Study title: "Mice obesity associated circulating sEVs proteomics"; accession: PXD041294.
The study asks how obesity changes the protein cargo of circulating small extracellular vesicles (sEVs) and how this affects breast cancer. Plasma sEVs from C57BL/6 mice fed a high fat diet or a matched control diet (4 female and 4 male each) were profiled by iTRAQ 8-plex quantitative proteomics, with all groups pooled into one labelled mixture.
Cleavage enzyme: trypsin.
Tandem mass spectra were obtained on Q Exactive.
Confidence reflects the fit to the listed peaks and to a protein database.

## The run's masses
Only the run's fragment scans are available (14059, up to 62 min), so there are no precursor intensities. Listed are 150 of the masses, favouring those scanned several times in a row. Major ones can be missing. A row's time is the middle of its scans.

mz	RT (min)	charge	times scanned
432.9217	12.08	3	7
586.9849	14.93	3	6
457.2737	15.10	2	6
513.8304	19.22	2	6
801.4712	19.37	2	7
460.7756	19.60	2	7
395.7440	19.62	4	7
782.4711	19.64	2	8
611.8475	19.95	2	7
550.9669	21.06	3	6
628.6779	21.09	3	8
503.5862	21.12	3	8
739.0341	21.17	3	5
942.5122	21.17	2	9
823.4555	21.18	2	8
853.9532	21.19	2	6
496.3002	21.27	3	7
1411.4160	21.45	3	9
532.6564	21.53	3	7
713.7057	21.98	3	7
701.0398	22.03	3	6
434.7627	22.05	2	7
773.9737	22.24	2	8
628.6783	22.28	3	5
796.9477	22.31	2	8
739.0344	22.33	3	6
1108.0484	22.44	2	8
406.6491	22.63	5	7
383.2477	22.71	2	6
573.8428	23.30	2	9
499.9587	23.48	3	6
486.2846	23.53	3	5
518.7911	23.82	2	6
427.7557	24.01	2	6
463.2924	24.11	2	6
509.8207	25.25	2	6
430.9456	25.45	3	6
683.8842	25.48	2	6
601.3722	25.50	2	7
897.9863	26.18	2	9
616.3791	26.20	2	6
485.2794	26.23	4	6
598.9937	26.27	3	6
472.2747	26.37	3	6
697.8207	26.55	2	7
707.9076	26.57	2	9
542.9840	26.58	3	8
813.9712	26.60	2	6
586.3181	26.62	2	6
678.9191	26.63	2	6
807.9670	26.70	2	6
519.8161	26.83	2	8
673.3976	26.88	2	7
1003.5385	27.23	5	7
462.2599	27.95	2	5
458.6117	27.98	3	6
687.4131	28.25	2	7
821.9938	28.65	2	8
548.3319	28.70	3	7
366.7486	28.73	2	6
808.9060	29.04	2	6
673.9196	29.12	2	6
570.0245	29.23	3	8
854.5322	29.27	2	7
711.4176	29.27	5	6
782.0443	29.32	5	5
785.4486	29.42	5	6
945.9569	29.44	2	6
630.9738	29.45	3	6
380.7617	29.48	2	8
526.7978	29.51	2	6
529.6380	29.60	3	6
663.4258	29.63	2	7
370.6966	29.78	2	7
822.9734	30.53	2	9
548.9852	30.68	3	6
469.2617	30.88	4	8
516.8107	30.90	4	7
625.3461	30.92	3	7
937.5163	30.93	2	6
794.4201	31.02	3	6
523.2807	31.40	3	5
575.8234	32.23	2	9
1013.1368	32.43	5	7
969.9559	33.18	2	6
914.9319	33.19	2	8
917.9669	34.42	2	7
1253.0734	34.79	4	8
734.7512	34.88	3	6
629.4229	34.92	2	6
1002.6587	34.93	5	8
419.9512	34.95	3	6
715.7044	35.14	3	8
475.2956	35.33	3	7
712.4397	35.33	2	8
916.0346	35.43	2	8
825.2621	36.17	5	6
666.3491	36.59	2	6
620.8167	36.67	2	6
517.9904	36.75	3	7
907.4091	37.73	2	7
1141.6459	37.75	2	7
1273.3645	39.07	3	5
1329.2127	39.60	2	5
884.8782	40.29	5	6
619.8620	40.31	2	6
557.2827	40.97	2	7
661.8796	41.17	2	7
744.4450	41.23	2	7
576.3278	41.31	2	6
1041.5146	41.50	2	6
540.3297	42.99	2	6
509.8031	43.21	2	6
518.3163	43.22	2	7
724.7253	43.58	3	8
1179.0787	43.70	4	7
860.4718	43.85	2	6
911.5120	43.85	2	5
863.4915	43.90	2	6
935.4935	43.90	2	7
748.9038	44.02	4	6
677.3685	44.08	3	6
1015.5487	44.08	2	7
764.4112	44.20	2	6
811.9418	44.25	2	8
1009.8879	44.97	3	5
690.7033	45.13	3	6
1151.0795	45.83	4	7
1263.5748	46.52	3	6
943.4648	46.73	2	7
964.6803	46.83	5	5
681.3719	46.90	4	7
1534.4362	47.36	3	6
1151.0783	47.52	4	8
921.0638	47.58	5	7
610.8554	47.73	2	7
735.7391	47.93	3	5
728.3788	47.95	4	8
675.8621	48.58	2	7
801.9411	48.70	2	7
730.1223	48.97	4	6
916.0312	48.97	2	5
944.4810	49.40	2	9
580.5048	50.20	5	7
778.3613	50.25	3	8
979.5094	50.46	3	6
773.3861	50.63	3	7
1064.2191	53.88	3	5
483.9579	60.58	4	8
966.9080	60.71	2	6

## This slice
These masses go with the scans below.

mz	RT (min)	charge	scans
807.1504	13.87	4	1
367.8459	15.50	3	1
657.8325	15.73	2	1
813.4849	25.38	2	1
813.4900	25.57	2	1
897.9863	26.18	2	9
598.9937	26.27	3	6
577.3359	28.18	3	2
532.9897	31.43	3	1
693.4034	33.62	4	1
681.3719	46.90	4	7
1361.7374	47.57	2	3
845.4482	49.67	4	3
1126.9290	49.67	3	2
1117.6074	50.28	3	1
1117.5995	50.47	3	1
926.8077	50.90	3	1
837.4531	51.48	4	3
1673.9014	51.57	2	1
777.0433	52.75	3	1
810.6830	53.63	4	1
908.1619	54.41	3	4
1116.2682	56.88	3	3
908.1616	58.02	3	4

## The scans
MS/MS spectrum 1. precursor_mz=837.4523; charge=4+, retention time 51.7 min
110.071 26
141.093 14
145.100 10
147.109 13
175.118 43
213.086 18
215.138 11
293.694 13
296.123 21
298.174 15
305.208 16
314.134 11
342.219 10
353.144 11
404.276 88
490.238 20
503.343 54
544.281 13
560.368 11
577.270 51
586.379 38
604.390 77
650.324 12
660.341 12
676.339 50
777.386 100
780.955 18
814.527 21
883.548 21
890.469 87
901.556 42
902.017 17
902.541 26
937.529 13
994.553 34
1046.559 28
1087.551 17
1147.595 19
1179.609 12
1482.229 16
Fragment assignments: 110.071 (H immonium) | 175.118 (y(1)) | 213.086 (internal PD) | 215.138 (internal LT) | 296.123 (internal PDT-H2O) | 298.174 (internal VTP) | 305.208 (cleaved tag) | 314.134 (internal PDT) | 404.276 (b(1)) | 490.238 (y(3)) | 503.343 (b(2)) | 577.270 (y(4)) | 586.379 (b(3)-H2O) | 604.390 (b(3)) | 660.341 (internal PPTNLH) | 676.339 (y(5)) | 777.386 (y(6)) | 780.955 (b(12)++) | 814.527 (b(5)) | 883.548 (b(6)-H2O) | 890.469 (y(7)) | 901.556 (b(6)) | 902.017 (b(14)++) | 937.529 (b(15)++) | 994.553 (b(16)++) | 1046.559 (y(9)) | 1147.595 (y(10)) | 1179.609 (b(20)++)
Match: (itraq8)-VVTPLSPPTNLHLEANPDTGVLTVSWER, probability 99%

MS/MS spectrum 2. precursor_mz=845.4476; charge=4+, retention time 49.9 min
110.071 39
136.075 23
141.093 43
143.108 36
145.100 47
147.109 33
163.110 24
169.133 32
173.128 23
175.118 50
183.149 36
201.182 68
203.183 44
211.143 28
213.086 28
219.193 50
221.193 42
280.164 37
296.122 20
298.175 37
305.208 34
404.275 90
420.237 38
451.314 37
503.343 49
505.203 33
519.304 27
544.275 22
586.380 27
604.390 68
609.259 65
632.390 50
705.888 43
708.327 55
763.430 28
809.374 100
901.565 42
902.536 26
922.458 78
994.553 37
Fragment assignments: 110.071 (H immonium) | 175.118 (y(1)) | 183.149 (internal PL-CO) | 211.143 (internal PL) | 213.086 (internal PD) | 280.164 (internal VTP-H2O) | 298.175 (internal VTP) | 404.275 (b(1)) | 503.343 (b(2)) | 505.203 (y(3)-NH3) | 586.380 (b(3)-H2O) | 604.390 (b(3)) | 609.259 (y(4)) | 708.327 (y(5)) | 809.374 (y(6)) | 901.565 (b(6)) | 922.458 (y(7)) | 994.553 (b(16)++)
Match: (itraq8)-VVTPLSPPTNLHLEANPDTGVLTVSW(diox)ER, probability 40%; other, probability 60%

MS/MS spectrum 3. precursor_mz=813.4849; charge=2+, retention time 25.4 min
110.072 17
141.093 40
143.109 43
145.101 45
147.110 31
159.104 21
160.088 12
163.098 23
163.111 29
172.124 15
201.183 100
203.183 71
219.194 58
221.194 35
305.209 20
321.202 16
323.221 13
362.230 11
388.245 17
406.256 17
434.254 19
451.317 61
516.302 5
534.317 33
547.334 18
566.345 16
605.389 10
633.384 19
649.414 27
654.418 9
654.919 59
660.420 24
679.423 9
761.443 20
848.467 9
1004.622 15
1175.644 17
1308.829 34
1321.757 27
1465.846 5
Fragment assignments: 305.209 (cleaved tag) | 406.256 (b(1)) | 451.317 (y(1)) | 516.302 (b(2)-H2O) | 534.317 (b(2)) | 566.345 (y(2)) | 605.389 (a(3)) | 633.384 (b(3)) | 679.423 (y(3)) | 761.443 (b(4)) | 848.467 (b(5)) | 1175.644 (b(8))
Match: (itraq8)-TQVQSVIDK(itraq8), probability 99%

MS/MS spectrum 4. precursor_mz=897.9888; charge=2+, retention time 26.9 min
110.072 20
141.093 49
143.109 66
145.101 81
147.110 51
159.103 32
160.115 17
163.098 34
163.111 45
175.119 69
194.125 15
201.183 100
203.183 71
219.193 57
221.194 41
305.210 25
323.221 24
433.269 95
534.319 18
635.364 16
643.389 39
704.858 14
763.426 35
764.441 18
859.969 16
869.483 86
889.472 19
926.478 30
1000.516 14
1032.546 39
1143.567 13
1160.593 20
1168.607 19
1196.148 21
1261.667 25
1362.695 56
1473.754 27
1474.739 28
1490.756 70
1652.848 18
Fragment assignments: 175.119 (y(1)) | 305.210 (cleaved tag) | 433.269 (b(1)) | 534.319 (b(2)) | 635.364 (b(3)) | 643.389 (y(6)) | 763.426 (b(4)) | 869.483 (y(8)) | 889.472 (parent-NH3++) | 926.478 (b(5)) | 1032.546 (y(9)) | 1143.567 (y(10)-NH3) | 1160.593 (y(10)) | 1261.667 (y(11)) | 1362.695 (y(12))
Match: (itraq8)-QTTQYPEANALVR, probability 99%

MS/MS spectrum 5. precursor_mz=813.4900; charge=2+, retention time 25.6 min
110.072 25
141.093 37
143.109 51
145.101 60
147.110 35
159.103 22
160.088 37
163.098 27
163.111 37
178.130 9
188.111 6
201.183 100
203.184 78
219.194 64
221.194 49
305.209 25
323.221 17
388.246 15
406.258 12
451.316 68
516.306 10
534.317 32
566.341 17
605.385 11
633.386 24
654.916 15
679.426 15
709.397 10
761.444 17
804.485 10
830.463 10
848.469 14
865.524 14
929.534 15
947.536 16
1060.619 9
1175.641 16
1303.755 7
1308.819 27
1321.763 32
Same precursor as scan 3 and at about the same time. The peaks in common include scan 3's b(2), b(3), b(4), b(5), b(8), y(1), y(2) and y(3).
Fragment assignments: 305.209 (cleaved tag) | 406.258 (b(1)) | 451.316 (y(1)) | 516.306 (b(2)-H2O) | 534.317 (b(2)) | 566.341 (y(2)) | 605.385 (a(3)) | 633.386 (b(3)) | 679.426 (y(3)) | 761.444 (b(4)) | 804.485 (parent-H2O++) | 830.463 (b(5)-H2O) | 848.469 (b(5)) | 865.524 (y(5)) | 929.534 (b(6)-H2O) | 947.536 (b(6)) | 1060.619 (b(7)) | 1175.641 (b(8))
Match: (itraq8)-TQVQSVIDK(itraq8), probability 99%

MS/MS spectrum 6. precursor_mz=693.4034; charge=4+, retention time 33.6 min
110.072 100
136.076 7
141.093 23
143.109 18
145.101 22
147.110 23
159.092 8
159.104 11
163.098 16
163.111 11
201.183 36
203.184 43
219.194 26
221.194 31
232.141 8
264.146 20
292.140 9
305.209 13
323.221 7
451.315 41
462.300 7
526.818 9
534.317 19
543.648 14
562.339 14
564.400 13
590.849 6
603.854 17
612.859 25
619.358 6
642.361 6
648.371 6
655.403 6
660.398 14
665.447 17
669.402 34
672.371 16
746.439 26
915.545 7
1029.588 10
Fragment assignments: 110.072 (H immonium) | 136.076 (Y immonium) | 159.092 (W immonium) | 292.140 (internal PGH) | 305.209 (cleaved tag) | 451.315 (y(1)) | 462.300 (b(2)++) | 526.818 (b(3)++) | 543.648 (b(9)+++) | 562.339 (b(4)++) | 564.400 (y(2)) | 603.854 (b(5)-H2O++) | 612.859 (b(5)++) | 619.358 (b(11)+++) | 648.371 (b(12)+++) | 660.398 (b(6)-H2O++) | 665.447 (y(3)) | 669.402 (b(6)++) | 746.439 (b(8)++) | 915.545 (y(5)) | 1029.588 (y(6))
Match: (itraq8)-WK(itraq8)EATIPGHLNSYTIK(itraq8), probability 99%

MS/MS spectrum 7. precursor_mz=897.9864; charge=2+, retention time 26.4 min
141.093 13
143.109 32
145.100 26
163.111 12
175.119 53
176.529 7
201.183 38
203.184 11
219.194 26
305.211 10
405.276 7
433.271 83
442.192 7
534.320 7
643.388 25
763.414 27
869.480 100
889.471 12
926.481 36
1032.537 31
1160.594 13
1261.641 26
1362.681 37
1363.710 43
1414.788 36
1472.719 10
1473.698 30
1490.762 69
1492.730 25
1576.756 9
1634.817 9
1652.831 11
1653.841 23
The same precursor as scan 4. Recurring here: that scan's b(5), y(1), y(6), y(8), y(9), y(10), y(11) and y(12).
Fragment assignments: 175.119 (y(1)) | 305.211 (cleaved tag) | 405.276 (a(1)) | 433.271 (b(1)) | 534.320 (b(2)) | 643.388 (y(6)) | 763.414 (b(4)) | 869.480 (y(8)) | 889.471 (parent-NH3++) | 926.481 (b(5)) | 1032.537 (y(9)) | 1160.594 (y(10)) | 1261.641 (y(11)) | 1362.681 (y(12))
Match: (itraq8)-QTTQYPEANALVR, probability 99%

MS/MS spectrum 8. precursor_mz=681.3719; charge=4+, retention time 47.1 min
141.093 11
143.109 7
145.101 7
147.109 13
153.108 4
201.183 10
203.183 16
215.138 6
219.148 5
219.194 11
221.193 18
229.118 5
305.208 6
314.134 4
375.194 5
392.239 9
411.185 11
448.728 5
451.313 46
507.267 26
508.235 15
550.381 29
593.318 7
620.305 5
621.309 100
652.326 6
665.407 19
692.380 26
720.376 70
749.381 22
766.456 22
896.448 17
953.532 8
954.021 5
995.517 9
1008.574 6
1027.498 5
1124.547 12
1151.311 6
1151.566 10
Fragment assignments: 215.138 (internal LT) | 229.118 (internal DL) | 305.208 (cleaved tag) | 314.134 (internal PTD) | 392.239 (b(1)) | 411.185 (internal PPTD) | 451.313 (y(1)) | 507.267 (b(2)) | 508.235 (internal PPPTD) | 550.381 (y(2)) | 593.318 (a(3)) | 621.309 (b(3)) | 652.326 (internal PPTDLQ) | 665.407 (y(3)) | 692.380 (a(4)) | 720.376 (b(4)) | 766.456 (y(4)) | 1008.574 (y(6))
Match: (itraq8)-SDNVPPPTDLQFVELTDVK(itraq8), probability 99%

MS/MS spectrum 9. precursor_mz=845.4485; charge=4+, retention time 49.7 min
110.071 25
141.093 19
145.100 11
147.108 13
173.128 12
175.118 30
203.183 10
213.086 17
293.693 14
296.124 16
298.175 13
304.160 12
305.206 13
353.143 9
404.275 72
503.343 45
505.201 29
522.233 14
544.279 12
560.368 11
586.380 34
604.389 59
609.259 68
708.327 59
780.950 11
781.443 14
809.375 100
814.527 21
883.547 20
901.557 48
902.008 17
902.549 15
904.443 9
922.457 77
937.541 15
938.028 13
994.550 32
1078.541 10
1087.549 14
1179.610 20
Against scan 1, the neutral mass is about 31.98 Da heavier. Recurring here: that scan's b(3), b(5), b(6), b(12)++, b(14)++, b(15)++, b(16)++ and y(1). Moved by the same mass: that scan's y(3) to 522.233, y(4) to 609.259, y(5) to 708.327, y(6) to 809.375, y(7) to 922.457.
Fragment assignments: 110.071 (H immonium) | 175.118 (y(1)) | 213.086 (internal PD) | 296.124 (y(4)-H2O++) | 298.175 (internal VTP) | 304.160 (y(2)) | 404.275 (b(1)) | 503.343 (b(2)) | 505.201 (y(3)-NH3) | 522.233 (y(3)) | 586.380 (b(3)-H2O) | 604.389 (b(3)) | 609.259 (y(4)) | 708.327 (y(5)) | 780.950 (b(12)++) | 809.375 (y(6)) | 814.527 (b(5)) | 883.547 (b(6)-H2O) | 901.557 (b(6)) | 902.008 (b(14)++) | 904.443 (y(7)-H2O) | 922.457 (y(7)) | 937.541 (b(15)++) | 994.550 (b(16)++) | 1078.541 (y(9)) | 1179.610 (y(10))
Match: (itraq8)-VVTPLSPPTNLHLEANPDTGVLTVSW(diox)ER, probability 90%

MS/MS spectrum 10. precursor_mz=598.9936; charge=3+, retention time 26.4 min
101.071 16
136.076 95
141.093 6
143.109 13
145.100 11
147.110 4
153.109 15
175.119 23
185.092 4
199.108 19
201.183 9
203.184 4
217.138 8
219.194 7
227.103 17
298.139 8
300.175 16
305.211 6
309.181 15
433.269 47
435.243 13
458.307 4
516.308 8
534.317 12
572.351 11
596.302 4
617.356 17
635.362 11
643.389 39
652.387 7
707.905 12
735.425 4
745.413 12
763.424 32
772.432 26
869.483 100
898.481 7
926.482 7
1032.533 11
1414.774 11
Same neutral mass as scan 7, at another charge and at about the same time. The peaks in common include scan 7's b(1), b(2), b(4), b(5), y(1), y(6), y(8) and y(9).
Fragment assignments: 101.071 (Q immonium) | 136.076 (Y immonium) | 175.119 (y(1)) | 199.108 (internal PE-CO) | 227.103 (internal PE) | 298.139 (internal PEA) | 305.211 (cleaved tag) | 433.269 (b(1)) | 435.243 (y(8)++) | 458.307 (y(4)) | 516.308 (b(2)-H2O) | 534.317 (b(2)) | 572.351 (y(5)) | 596.302 (internal PEANAL) | 617.356 (b(3)-H2O) | 635.362 (b(3)) | 643.389 (y(6)) | 735.425 (a(4)) | 745.413 (b(4)-H2O) | 763.424 (b(4)) | 772.432 (y(7)) | 869.483 (y(8)) | 926.482 (b(5)) | 1032.533 (y(9))
Match: (itraq8)-QTTQYPEANALVR, probability 99%

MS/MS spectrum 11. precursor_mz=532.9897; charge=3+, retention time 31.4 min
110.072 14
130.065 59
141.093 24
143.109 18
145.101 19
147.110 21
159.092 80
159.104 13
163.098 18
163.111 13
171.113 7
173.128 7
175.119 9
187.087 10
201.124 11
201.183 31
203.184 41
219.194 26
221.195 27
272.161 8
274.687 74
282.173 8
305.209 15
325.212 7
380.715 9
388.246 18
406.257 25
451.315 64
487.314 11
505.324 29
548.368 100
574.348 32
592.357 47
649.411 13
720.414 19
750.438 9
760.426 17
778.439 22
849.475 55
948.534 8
Fragment assignments: 159.092 (W immonium) | 171.113 (internal AV) | 173.128 (internal VT-CO) | 201.124 (internal VT) | 272.161 (internal AVT) | 274.687 (y(2)++) | 305.209 (cleaved tag) | 325.212 (y(3)++) | 406.257 (b(1)) | 451.315 (y(1)) | 487.314 (b(2)-H2O) | 505.324 (b(2)) | 548.368 (y(2)) | 574.348 (b(3)-H2O) | 592.357 (b(3)) | 649.411 (y(3)) | 750.438 (a(4)) | 760.426 (b(4)-H2O) | 778.439 (b(4)) | 849.475 (b(5)) | 948.534 (b(6))
Match: (itraq8)-TVSWAVTPK(itraq8), probability 99%

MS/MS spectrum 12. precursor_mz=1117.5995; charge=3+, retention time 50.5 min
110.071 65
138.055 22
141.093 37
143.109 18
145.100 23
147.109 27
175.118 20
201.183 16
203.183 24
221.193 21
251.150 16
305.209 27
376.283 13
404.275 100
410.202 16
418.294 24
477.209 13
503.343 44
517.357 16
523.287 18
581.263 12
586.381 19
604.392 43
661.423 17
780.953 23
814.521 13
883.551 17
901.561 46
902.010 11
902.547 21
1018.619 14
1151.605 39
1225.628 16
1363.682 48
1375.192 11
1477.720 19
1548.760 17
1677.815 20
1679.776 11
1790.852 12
Fragment assignments: 110.071 (H immonium) | 175.118 (y(1)) | 251.150 (internal LH) | 305.209 (cleaved tag) | 376.283 (a(1)) | 404.275 (b(1)) | 410.202 (internal PPTN) | 477.209 (y(3)-NH3) | 503.343 (b(2)) | 523.287 (internal PPTNL) | 581.263 (y(4)) | 586.381 (b(3)-H2O) | 604.392 (b(3)) | 780.953 (b(12)++) | 814.521 (b(5)) | 883.551 (b(6)-H2O) | 901.561 (b(6)) | 902.010 (b(14)++) | 1151.605 (y(10)) | 1225.628 (y(22)++) | 1363.682 (y(12)) | 1477.720 (y(13)) | 1548.760 (y(14)) | 1677.815 (y(15)) | 1790.852 (y(16))
Match: (itraq8)-VVTPLSPPTNLHLEANPDTGVLTVSW(kyn)ER, probability 40%; other, probability 60%

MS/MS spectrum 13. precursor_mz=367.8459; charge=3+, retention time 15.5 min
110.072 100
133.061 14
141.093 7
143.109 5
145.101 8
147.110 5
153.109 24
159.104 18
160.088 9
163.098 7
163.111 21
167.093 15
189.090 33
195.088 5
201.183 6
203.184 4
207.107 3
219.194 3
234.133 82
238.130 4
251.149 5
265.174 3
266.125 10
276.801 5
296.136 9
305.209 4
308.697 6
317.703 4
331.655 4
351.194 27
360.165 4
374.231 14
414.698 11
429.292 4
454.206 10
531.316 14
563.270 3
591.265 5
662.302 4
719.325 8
Fragment assignments: 110.072 (H immonium) | 133.061 (y(1)) | 266.125 (internal HAG) | 296.136 (b(2)++) | 305.209 (cleaved tag) | 331.655 (b(3)++) | 360.165 (b(4)++) | 454.206 (b(1)) | 563.270 (a(2)) | 591.265 (b(2)) | 662.302 (b(3)) | 719.325 (b(4))
Match: [+304.2054]-C[+45.9877]HAGHLN, probability 45%; other, probability 55%

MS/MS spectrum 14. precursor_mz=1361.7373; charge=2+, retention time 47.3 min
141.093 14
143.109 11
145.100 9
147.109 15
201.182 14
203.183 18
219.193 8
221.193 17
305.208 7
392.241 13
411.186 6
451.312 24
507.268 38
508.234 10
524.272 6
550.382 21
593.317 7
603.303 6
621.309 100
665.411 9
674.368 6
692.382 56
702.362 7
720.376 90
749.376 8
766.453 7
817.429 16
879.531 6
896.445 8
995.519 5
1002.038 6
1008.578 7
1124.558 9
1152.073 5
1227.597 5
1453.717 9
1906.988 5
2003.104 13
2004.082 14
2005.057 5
Same neutral mass as scan 8, in a different charge state and at about the same time. Shared peaks include that scan's b(2), b(3), b(4), y(1), y(2), y(3), y(4) and y(6).
Fragment assignments: 305.208 (cleaved tag) | 392.241 (b(1)) | 411.186 (internal PPTD) | 451.312 (y(1)) | 507.268 (b(2)) | 508.234 (internal PPPTD) | 550.382 (y(2)) | 593.317 (a(3)) | 603.303 (b(3)-H2O) | 621.309 (b(3)) | 665.411 (y(3)) | 692.382 (a(4)) | 702.362 (b(4)-H2O) | 720.376 (b(4)) | 766.453 (y(4)) | 817.429 (b(5)) | 879.531 (y(5)) | 1002.038 (y(15)++) | 1008.578 (y(6)) | 1227.597 (b(9))
Match: (itraq8)-SDNVPPPTDLQFVELTDVK(itraq8), probability 99%

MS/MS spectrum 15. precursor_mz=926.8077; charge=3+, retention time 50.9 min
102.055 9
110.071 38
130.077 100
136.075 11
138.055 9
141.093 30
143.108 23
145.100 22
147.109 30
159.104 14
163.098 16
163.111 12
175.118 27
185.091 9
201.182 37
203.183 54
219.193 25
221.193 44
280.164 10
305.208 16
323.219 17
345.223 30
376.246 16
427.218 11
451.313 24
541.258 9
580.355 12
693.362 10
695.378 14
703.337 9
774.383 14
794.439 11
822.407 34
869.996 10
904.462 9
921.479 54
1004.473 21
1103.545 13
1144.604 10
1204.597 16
Fragment assignments: 102.055 (E immonium) | 175.118 (y(1)) | 345.223 (y(3)) | 376.246 (b(1)) | 427.218 (internal PSLE) | 541.258 (internal PSLEN) | 693.362 (b(4)) | 703.337 (y(6)) | 774.383 (y(7)) | 822.407 (b(5)) | 921.479 (b(6)) | 1004.473 (y(9)) | 1103.545 (y(10)) | 1204.597 (y(11))
Match: (itraq8)-ASTEEVPSLENLTVTEAGWDGLR, probability 90%

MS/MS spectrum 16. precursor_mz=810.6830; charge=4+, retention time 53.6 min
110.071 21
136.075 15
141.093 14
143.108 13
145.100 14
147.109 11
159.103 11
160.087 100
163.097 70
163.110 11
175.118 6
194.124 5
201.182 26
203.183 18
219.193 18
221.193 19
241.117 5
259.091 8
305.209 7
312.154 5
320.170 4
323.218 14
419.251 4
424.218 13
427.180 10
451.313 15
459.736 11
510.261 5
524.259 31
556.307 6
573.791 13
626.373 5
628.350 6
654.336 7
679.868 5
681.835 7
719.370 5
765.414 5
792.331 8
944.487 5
Fragment assignments: 110.071 (H immonium) | 136.075 (Y immonium) | 305.209 (cleaved tag) | 419.251 (b(1)) | 424.218 (b(4)++) | 451.313 (y(1)) | 459.736 (b(5)++) | 524.259 (b(6)++) | 556.307 (b(2)) | 573.791 (b(7)++) | 681.835 (b(9)-H2O++) | 719.370 (b(3))
Match: (itraq8)-NHYQAEVFSVNFAESEEAK(itraq8)K(itraq8), probability 90%

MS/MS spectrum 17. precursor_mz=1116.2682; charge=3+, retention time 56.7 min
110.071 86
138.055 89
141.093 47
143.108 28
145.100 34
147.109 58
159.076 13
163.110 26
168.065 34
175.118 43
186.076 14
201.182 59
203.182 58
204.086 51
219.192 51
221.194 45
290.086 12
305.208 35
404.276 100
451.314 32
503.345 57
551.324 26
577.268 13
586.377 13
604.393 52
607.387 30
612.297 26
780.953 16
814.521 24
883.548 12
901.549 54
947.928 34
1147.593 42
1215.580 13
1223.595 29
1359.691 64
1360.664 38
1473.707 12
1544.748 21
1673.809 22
Same neutral mass as scan 1, at another charge, but 5 min later. Shared peaks include that scan's b(2), b(3), b(5), b(6), b(12)++, y(1), y(4) and y(10).
Fragment assignments: 110.071 (H immonium) | 159.076 (internal TG) | 175.118 (y(1)) | 305.208 (cleaved tag) | 404.276 (b(1)) | 503.345 (b(2)) | 577.268 (y(4)) | 586.377 (b(3)-H2O) | 604.393 (b(3)) | 780.953 (b(12)++) | 814.521 (b(5)) | 883.548 (b(6)-H2O) | 901.549 (b(6)) | 1147.593 (y(10)) | 1223.595 (y(22)++) | 1359.691 (y(12)) | 1473.707 (y(13)) | 1544.748 (y(14)) | 1673.809 (y(15))
Match: (itraq8)-VVTPLSPPTNLHLEANPDTGVLTVSWER, probability 90%

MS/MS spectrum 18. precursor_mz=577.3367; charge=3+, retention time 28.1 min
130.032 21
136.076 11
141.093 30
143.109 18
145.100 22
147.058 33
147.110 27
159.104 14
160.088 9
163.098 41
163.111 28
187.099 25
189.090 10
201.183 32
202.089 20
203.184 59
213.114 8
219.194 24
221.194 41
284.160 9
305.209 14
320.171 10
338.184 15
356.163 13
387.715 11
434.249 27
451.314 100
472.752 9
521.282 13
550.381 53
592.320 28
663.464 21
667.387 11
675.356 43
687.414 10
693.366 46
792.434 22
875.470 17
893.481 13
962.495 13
Fragment assignments: none made
Match: no reliable match

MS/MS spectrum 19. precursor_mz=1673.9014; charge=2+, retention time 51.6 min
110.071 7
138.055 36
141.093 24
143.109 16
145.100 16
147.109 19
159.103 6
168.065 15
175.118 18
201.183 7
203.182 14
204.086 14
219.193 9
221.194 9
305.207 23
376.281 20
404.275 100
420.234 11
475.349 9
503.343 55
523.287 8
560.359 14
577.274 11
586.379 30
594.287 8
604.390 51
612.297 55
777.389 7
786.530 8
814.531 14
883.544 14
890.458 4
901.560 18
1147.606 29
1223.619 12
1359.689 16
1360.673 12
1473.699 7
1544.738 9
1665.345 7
The same neutral mass as scan 17, in a different charge state, but 5 min earlier. The peaks in common include that scan's b(3), b(5), b(6), y(1), y(4), y(10), y(12) and y(22)++.
Fragment assignments: 110.071 (H immonium) | 175.118 (y(1)) | 376.281 (a(1)) | 404.275 (b(1)) | 475.349 (a(2)) | 503.343 (b(2)) | 523.287 (internal PPTNL) | 577.274 (y(4)) | 586.379 (b(3)-H2O) | 604.390 (b(3)) | 777.389 (y(6)) | 814.531 (b(5)) | 883.544 (b(6)-H2O) | 890.458 (y(7)) | 901.560 (b(6)) | 1147.606 (y(10)) | 1223.619 (y(22)++) | 1359.689 (y(12))
Match: (itraq8)-VVTPLSPPTNLHLEANPDTGVLTVSWER, probability 90%

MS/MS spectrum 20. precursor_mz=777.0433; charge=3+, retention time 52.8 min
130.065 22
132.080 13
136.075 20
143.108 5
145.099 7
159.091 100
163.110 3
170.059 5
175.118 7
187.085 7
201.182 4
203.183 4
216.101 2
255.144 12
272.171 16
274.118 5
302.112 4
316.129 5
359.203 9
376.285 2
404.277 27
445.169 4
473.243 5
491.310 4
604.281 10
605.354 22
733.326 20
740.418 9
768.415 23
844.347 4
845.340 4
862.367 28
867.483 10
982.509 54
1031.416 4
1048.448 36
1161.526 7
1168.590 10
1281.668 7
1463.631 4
Fragment assignments: 136.075 (Y immonium) | 159.091 (W immonium) | 175.118 (y(1)) | 255.144 (y(2)-NH3) | 272.171 (y(2)) | 274.118 (internal DW-CO) | 302.112 (internal DW) | 316.129 (internal WE) | 359.203 (y(3)) | 376.285 (a(1)) | 404.277 (b(1)) | 445.169 (internal WEE) | 473.243 (y(4)) | 491.310 (b(2)) | 604.281 (y(5)) | 605.354 (b(3)) | 733.326 (y(6)) | 740.418 (a(4)) | 768.415 (b(4)) | 844.347 (y(7)-H2O) | 845.340 (y(7)-NH3) | 862.367 (y(7)) | 867.483 (b(5)) | 982.509 (b(6)) | 1031.416 (y(8)-NH3) | 1048.448 (y(8)) | 1161.526 (y(9)) | 1168.590 (b(7)) | 1281.668 (b(8))
Match: (itraq8)-VSNYVDWLWEEMNSPR, probability 99%

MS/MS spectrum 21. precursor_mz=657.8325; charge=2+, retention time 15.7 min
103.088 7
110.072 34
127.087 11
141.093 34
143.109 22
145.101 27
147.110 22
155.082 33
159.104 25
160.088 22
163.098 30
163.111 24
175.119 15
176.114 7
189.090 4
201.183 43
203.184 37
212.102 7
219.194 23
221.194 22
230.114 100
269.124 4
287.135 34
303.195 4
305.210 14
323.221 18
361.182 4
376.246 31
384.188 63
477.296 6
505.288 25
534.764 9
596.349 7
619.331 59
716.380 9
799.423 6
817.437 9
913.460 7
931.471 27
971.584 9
Fragment assignments: 127.087 (internal PG-CO) | 155.082 (internal PG) | 212.102 (y(3)-H2O) | 230.114 (y(3)) | 269.124 (y(4)-H2O) | 287.135 (y(4)) | 305.210 (cleaved tag) | 376.246 (b(1)) | 384.188 (y(5)) | 477.296 (a(2)) | 505.288 (b(2)) | 619.331 (b(3)) | 716.380 (b(4)) | 799.423 (b(5)-H2O) | 817.437 (b(5)) | 913.460 (b(6)-H2O) | 931.471 (b(6))
Match: (itraq8)-AENPTNPGPGG, probability 99%

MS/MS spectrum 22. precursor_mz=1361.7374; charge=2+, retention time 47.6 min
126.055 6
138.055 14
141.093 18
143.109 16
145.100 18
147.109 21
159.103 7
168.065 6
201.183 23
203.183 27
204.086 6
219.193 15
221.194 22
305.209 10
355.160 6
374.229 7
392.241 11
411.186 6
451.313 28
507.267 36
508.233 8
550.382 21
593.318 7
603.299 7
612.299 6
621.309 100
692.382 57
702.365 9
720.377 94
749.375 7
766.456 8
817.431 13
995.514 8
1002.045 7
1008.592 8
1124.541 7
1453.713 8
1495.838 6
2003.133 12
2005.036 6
Same precursor as scan 14 and at about the same time. Shared peaks include scan 14's b(2), b(3), b(4), b(5), y(1), y(2), y(4) and y(15)++.
Fragment assignments: 305.209 (cleaved tag) | 392.241 (b(1)) | 411.186 (internal PPTD) | 451.313 (y(1)) | 507.267 (b(2)) | 508.233 (internal PPPTD) | 550.382 (y(2)) | 593.318 (a(3)) | 603.299 (b(3)-H2O) | 621.309 (b(3)) | 692.382 (a(4)) | 702.365 (b(4)-H2O) | 720.377 (b(4)) | 766.456 (y(4)) | 817.431 (b(5)) | 1002.045 (y(15)++) | 1495.838 (y(10))
Match: (itraq8)-SDNVPPPTDLQFVELTDVK(itraq8), probability 99%

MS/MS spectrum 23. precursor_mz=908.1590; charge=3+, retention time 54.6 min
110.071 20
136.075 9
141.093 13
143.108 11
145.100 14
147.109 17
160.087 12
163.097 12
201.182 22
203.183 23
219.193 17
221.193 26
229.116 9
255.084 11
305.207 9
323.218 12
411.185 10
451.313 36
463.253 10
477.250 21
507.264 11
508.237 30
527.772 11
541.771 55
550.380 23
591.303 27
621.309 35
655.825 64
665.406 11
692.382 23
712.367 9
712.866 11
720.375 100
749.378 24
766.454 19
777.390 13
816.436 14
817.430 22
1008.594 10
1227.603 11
The same neutral mass as scan 8, in a different charge state, but 7 min later. Shared peaks include scan 8's b(2), b(3), b(4), y(1), y(2), y(3) and y(4).
Fragment assignments: 305.207 (cleaved tag) | 411.185 (internal PPTD) | 451.313 (y(1)) | 507.264 (b(2)) | 508.237 (internal PPPTD) | 550.380 (y(2)) | 621.309 (b(3)) | 665.406 (y(3)) | 692.382 (a(4)) | 720.375 (b(4)) | 766.454 (y(4)) | 817.430 (b(5)) | 1227.603 (b(9))
Match: (itraq8)-SDNVPPPTDLQFVELTDVK(itraq8), probability 99%

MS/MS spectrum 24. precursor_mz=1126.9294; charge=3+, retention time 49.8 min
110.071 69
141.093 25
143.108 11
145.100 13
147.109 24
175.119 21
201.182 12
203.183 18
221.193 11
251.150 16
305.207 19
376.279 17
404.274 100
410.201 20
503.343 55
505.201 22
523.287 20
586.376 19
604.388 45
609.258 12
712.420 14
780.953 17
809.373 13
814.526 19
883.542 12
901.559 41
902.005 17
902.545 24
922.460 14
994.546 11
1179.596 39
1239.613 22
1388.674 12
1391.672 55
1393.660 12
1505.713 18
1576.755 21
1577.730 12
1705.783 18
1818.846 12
The same neutral mass as scan 9, at another charge and at about the same time. Recurring here: that scan's b(12)++, b(14)++, b(16)++, y(1), y(4), y(6), y(7) and y(10).
Fragment assignments: 110.071 (H immonium) | 175.119 (y(1)) | 251.150 (internal LH) | 376.279 (a(1)) | 404.274 (b(1)) | 410.201 (internal PPTN) | 503.343 (b(2)) | 505.201 (y(3)-NH3) | 523.287 (internal PPTNL) | 586.376 (b(3)-H2O) | 604.388 (b(3)) | 609.258 (y(4)) | 780.953 (b(12)++) | 809.373 (y(6)) | 814.526 (b(5)) | 883.542 (b(6)-H2O) | 901.559 (b(6)) | 902.005 (b(14)++) | 922.460 (y(7)) | 994.546 (b(16)++) | 1179.596 (y(10)) | 1239.613 (y(22)++) | 1391.672 (y(12)) | 1505.713 (y(13)) | 1576.755 (y(14)) | 1705.783 (y(15)) | 1818.846 (y(16))
Match: (itraq8)-VVTPLSPPTNLHLEANPDTGVLTVSW(diox)ER, probability 85%; other, probability 15%

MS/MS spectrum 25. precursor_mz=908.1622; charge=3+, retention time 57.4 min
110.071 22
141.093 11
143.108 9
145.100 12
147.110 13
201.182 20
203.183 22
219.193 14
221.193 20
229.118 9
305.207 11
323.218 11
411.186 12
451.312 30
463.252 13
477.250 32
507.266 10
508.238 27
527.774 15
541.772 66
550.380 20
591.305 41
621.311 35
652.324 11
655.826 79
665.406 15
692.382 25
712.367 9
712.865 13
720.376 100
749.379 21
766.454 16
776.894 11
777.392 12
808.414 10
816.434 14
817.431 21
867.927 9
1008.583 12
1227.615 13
Same neutral mass as scan 22, at another charge, but 10 min later. The peaks in common include scan 22's b(2), b(3), b(4), b(5), y(1), y(2) and y(4).
Fragment assignments: 305.207 (cleaved tag) | 411.186 (internal PPTD) | 451.312 (y(1)) | 507.266 (b(2)) | 508.238 (internal PPPTD) | 550.380 (y(2)) | 621.311 (b(3)) | 652.324 (internal PPTDLQ) | 665.406 (y(3)) | 692.382 (a(4)) | 720.376 (b(4)) | 766.454 (y(4)) | 817.431 (b(5)) | 1008.583 (y(6)) | 1227.615 (b(9))
Match: (itraq8)-SDNVPPPTDLQFVELTDVK(itraq8), probability 99%

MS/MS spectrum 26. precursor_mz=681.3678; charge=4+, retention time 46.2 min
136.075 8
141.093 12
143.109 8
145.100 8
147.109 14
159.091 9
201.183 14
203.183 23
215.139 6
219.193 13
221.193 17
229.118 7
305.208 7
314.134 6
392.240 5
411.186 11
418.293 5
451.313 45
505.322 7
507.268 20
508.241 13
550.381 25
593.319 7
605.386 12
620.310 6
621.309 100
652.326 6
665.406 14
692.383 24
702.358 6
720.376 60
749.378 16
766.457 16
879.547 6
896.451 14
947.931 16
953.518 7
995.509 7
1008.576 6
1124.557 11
The same neutral mass as scan 23, in a different charge state, but 8 min earlier. Shared peaks include that scan's b(2), b(3), b(4), y(1), y(2), y(3) and y(4).
Fragment assignments: 215.139 (internal LT) | 229.118 (internal DL) | 305.208 (cleaved tag) | 314.134 (internal PTD) | 392.240 (b(1)) | 411.186 (internal PPTD) | 451.313 (y(1)) | 507.268 (b(2)) | 550.381 (y(2)) | 593.319 (a(3)) | 621.309 (b(3)) | 652.326 (internal PPTDLQ) | 665.406 (y(3)) | 692.383 (a(4)) | 702.358 (b(4)-H2O) | 720.376 (b(4)) | 766.457 (y(4)) | 879.547 (y(5)) | 953.518 (y(14)++) | 1008.576 (y(6))
Match: (itraq8)-SDNVPPPTDLQFVELTDVK(itraq8), probability 90%

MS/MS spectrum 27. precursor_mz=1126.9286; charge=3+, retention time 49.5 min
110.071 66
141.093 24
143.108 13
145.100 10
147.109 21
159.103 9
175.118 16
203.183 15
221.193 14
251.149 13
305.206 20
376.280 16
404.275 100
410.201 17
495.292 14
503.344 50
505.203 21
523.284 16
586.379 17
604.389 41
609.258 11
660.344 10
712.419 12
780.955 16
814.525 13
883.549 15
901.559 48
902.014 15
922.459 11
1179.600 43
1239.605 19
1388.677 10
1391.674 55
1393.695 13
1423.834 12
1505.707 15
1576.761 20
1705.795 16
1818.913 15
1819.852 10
Same neutral mass as scan 9, at another charge and at about the same time. Shared peaks include that scan's b(5), b(6), b(12)++, b(14)++, y(1), y(4), y(7) and y(10).
Fragment assignments: 110.071 (H immonium) | 175.118 (y(1)) | 251.149 (internal LH) | 376.280 (a(1)) | 404.275 (b(1)) | 410.201 (internal PPTN) | 503.344 (b(2)) | 505.203 (y(3)-NH3) | 523.284 (internal PPTNL) | 586.379 (b(3)-H2O) | 604.389 (b(3)) | 609.258 (y(4)) | 660.344 (internal PPTNLH) | 780.955 (b(12)++) | 814.525 (b(5)) | 883.549 (b(6)-H2O) | 901.559 (b(6)) | 902.014 (b(14)++) | 922.459 (y(7)) | 1179.600 (y(10)) | 1239.605 (y(22)++) | 1391.674 (y(12)) | 1423.834 (b(11)) | 1505.707 (y(13)) | 1576.761 (y(14)) | 1705.795 (y(15))
Match: (itraq8)-VVTPLSPPTNLHLEANPDTGVLTVSW(diox)ER, probability 85%; other, probability 15%

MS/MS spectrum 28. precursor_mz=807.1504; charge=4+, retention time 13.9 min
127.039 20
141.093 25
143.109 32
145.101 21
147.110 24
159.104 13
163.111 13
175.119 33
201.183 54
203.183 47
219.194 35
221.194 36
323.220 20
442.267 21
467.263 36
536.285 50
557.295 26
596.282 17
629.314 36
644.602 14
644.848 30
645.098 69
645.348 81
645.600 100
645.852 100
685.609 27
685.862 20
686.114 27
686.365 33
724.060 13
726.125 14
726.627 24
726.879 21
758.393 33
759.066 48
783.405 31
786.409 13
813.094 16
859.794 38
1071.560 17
Fragment assignments: none made
Match: no confident match

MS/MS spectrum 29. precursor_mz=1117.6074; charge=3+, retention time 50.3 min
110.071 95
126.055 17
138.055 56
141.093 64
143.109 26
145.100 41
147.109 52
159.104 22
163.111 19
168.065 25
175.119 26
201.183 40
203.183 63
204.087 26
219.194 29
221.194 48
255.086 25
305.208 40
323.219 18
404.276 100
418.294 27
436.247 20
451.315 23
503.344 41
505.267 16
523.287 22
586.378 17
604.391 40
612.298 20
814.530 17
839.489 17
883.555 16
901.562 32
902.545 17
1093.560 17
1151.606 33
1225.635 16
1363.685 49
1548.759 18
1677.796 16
Fragment assignments: 110.071 (H immonium) | 175.119 (y(1)) | 404.276 (b(1)) | 503.344 (b(2)) | 523.287 (internal PPTNL) | 586.378 (b(3)-H2O) | 604.391 (b(3)) | 814.530 (b(5)) | 883.555 (b(6)-H2O) | 901.562 (b(6)) | 1151.606 (y(10)) | 1225.635 (y(22)++) | 1363.685 (y(12)) | 1548.759 (y(14)) | 1677.796 (y(15))
Match: (itraq8)-VVTPLSPPTNLHLEANPDTGVLTVSW(kyn)ER, probability 35%; other, probability 65%

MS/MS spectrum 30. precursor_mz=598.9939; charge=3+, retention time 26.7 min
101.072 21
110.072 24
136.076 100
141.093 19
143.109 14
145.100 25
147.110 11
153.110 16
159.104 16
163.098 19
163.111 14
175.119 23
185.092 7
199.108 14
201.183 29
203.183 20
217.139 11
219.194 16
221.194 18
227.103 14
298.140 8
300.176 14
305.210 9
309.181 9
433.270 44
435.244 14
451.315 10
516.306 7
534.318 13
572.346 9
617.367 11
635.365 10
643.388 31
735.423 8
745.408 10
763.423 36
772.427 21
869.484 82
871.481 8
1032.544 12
The same precursor as scan 10 and at about the same time. The peaks in common include scan 10's b(4), y(1), y(5), y(6), y(7), y(8), y(8)++ and y(9).
Fragment assignments: 101.072 (Q immonium) | 136.076 (Y immonium) | 175.119 (y(1)) | 199.108 (internal PE-CO) | 227.103 (internal PE) | 298.140 (internal PEA) | 305.210 (cleaved tag) | 433.270 (b(1)) | 435.244 (y(8)++) | 516.306 (b(2)-H2O) | 534.318 (b(2)) | 572.346 (y(5)) | 635.365 (b(3)) | 643.388 (y(6)) | 735.423 (a(4)) | 745.408 (b(4)-H2O) | 763.423 (b(4)) | 772.427 (y(7)) | 869.484 (y(8)) | 1032.544 (y(9))
Match: (itraq8)-QTTQYPEANALVR, probability 99%

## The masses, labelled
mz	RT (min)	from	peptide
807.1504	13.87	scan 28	unknown
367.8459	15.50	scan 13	[+304.2054]-C[+45.9877]HAGHLN (only a guess)
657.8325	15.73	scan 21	(itraq8)-AENPTNPGPGG
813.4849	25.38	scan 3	(itraq8)-TQVQSVIDK(itraq8)
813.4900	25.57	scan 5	(itraq8)-TQVQSVIDK(itraq8)
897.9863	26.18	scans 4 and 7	(itraq8)-QTTQYPEANALVR
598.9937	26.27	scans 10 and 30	(itraq8)-QTTQYPEANALVR
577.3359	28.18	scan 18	unknown
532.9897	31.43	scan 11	(itraq8)-TVSWAVTPK(itraq8)
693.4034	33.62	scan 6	(itraq8)-WK(itraq8)EATIPGHLNSYTIK(itraq8)
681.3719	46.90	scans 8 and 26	(itraq8)-SDNVPPPTDLQFVELTDVK(itraq8)
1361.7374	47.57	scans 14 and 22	(itraq8)-SDNVPPPTDLQFVELTDVK(itraq8)
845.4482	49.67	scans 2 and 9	(itraq8)-VVTPLSPPTNLHLEANPDTGVLTVSW(diox)ER
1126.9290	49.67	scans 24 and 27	(itraq8)-VVTPLSPPTNLHLEANPDTGVLTVSW(diox)ER
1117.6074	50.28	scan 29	(itraq8)-VVTPLSPPTNLHLEANPDTGVLTVSW(kyn)ER (only a guess)
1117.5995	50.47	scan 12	(itraq8)-VVTPLSPPTNLHLEANPDTGVLTVSW(kyn)ER (only a guess)
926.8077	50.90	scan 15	(itraq8)-ASTEEVPSLENLTVTEAGWDGLR
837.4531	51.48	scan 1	(itraq8)-VVTPLSPPTNLHLEANPDTGVLTVSWER
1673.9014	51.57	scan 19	(itraq8)-VVTPLSPPTNLHLEANPDTGVLTVSWER
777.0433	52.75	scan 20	(itraq8)-VSNYVDWLWEEMNSPR
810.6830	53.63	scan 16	(itraq8)-NHYQAEVFSVNFAESEEAK(itraq8)K(itraq8)
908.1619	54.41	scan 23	(itraq8)-SDNVPPPTDLQFVELTDVK(itraq8)
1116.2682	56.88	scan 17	(itraq8)-VVTPLSPPTNLHLEANPDTGVLTVSWER
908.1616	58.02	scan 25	(itraq8)-SDNVPPPTDLQFVELTDVK(itraq8)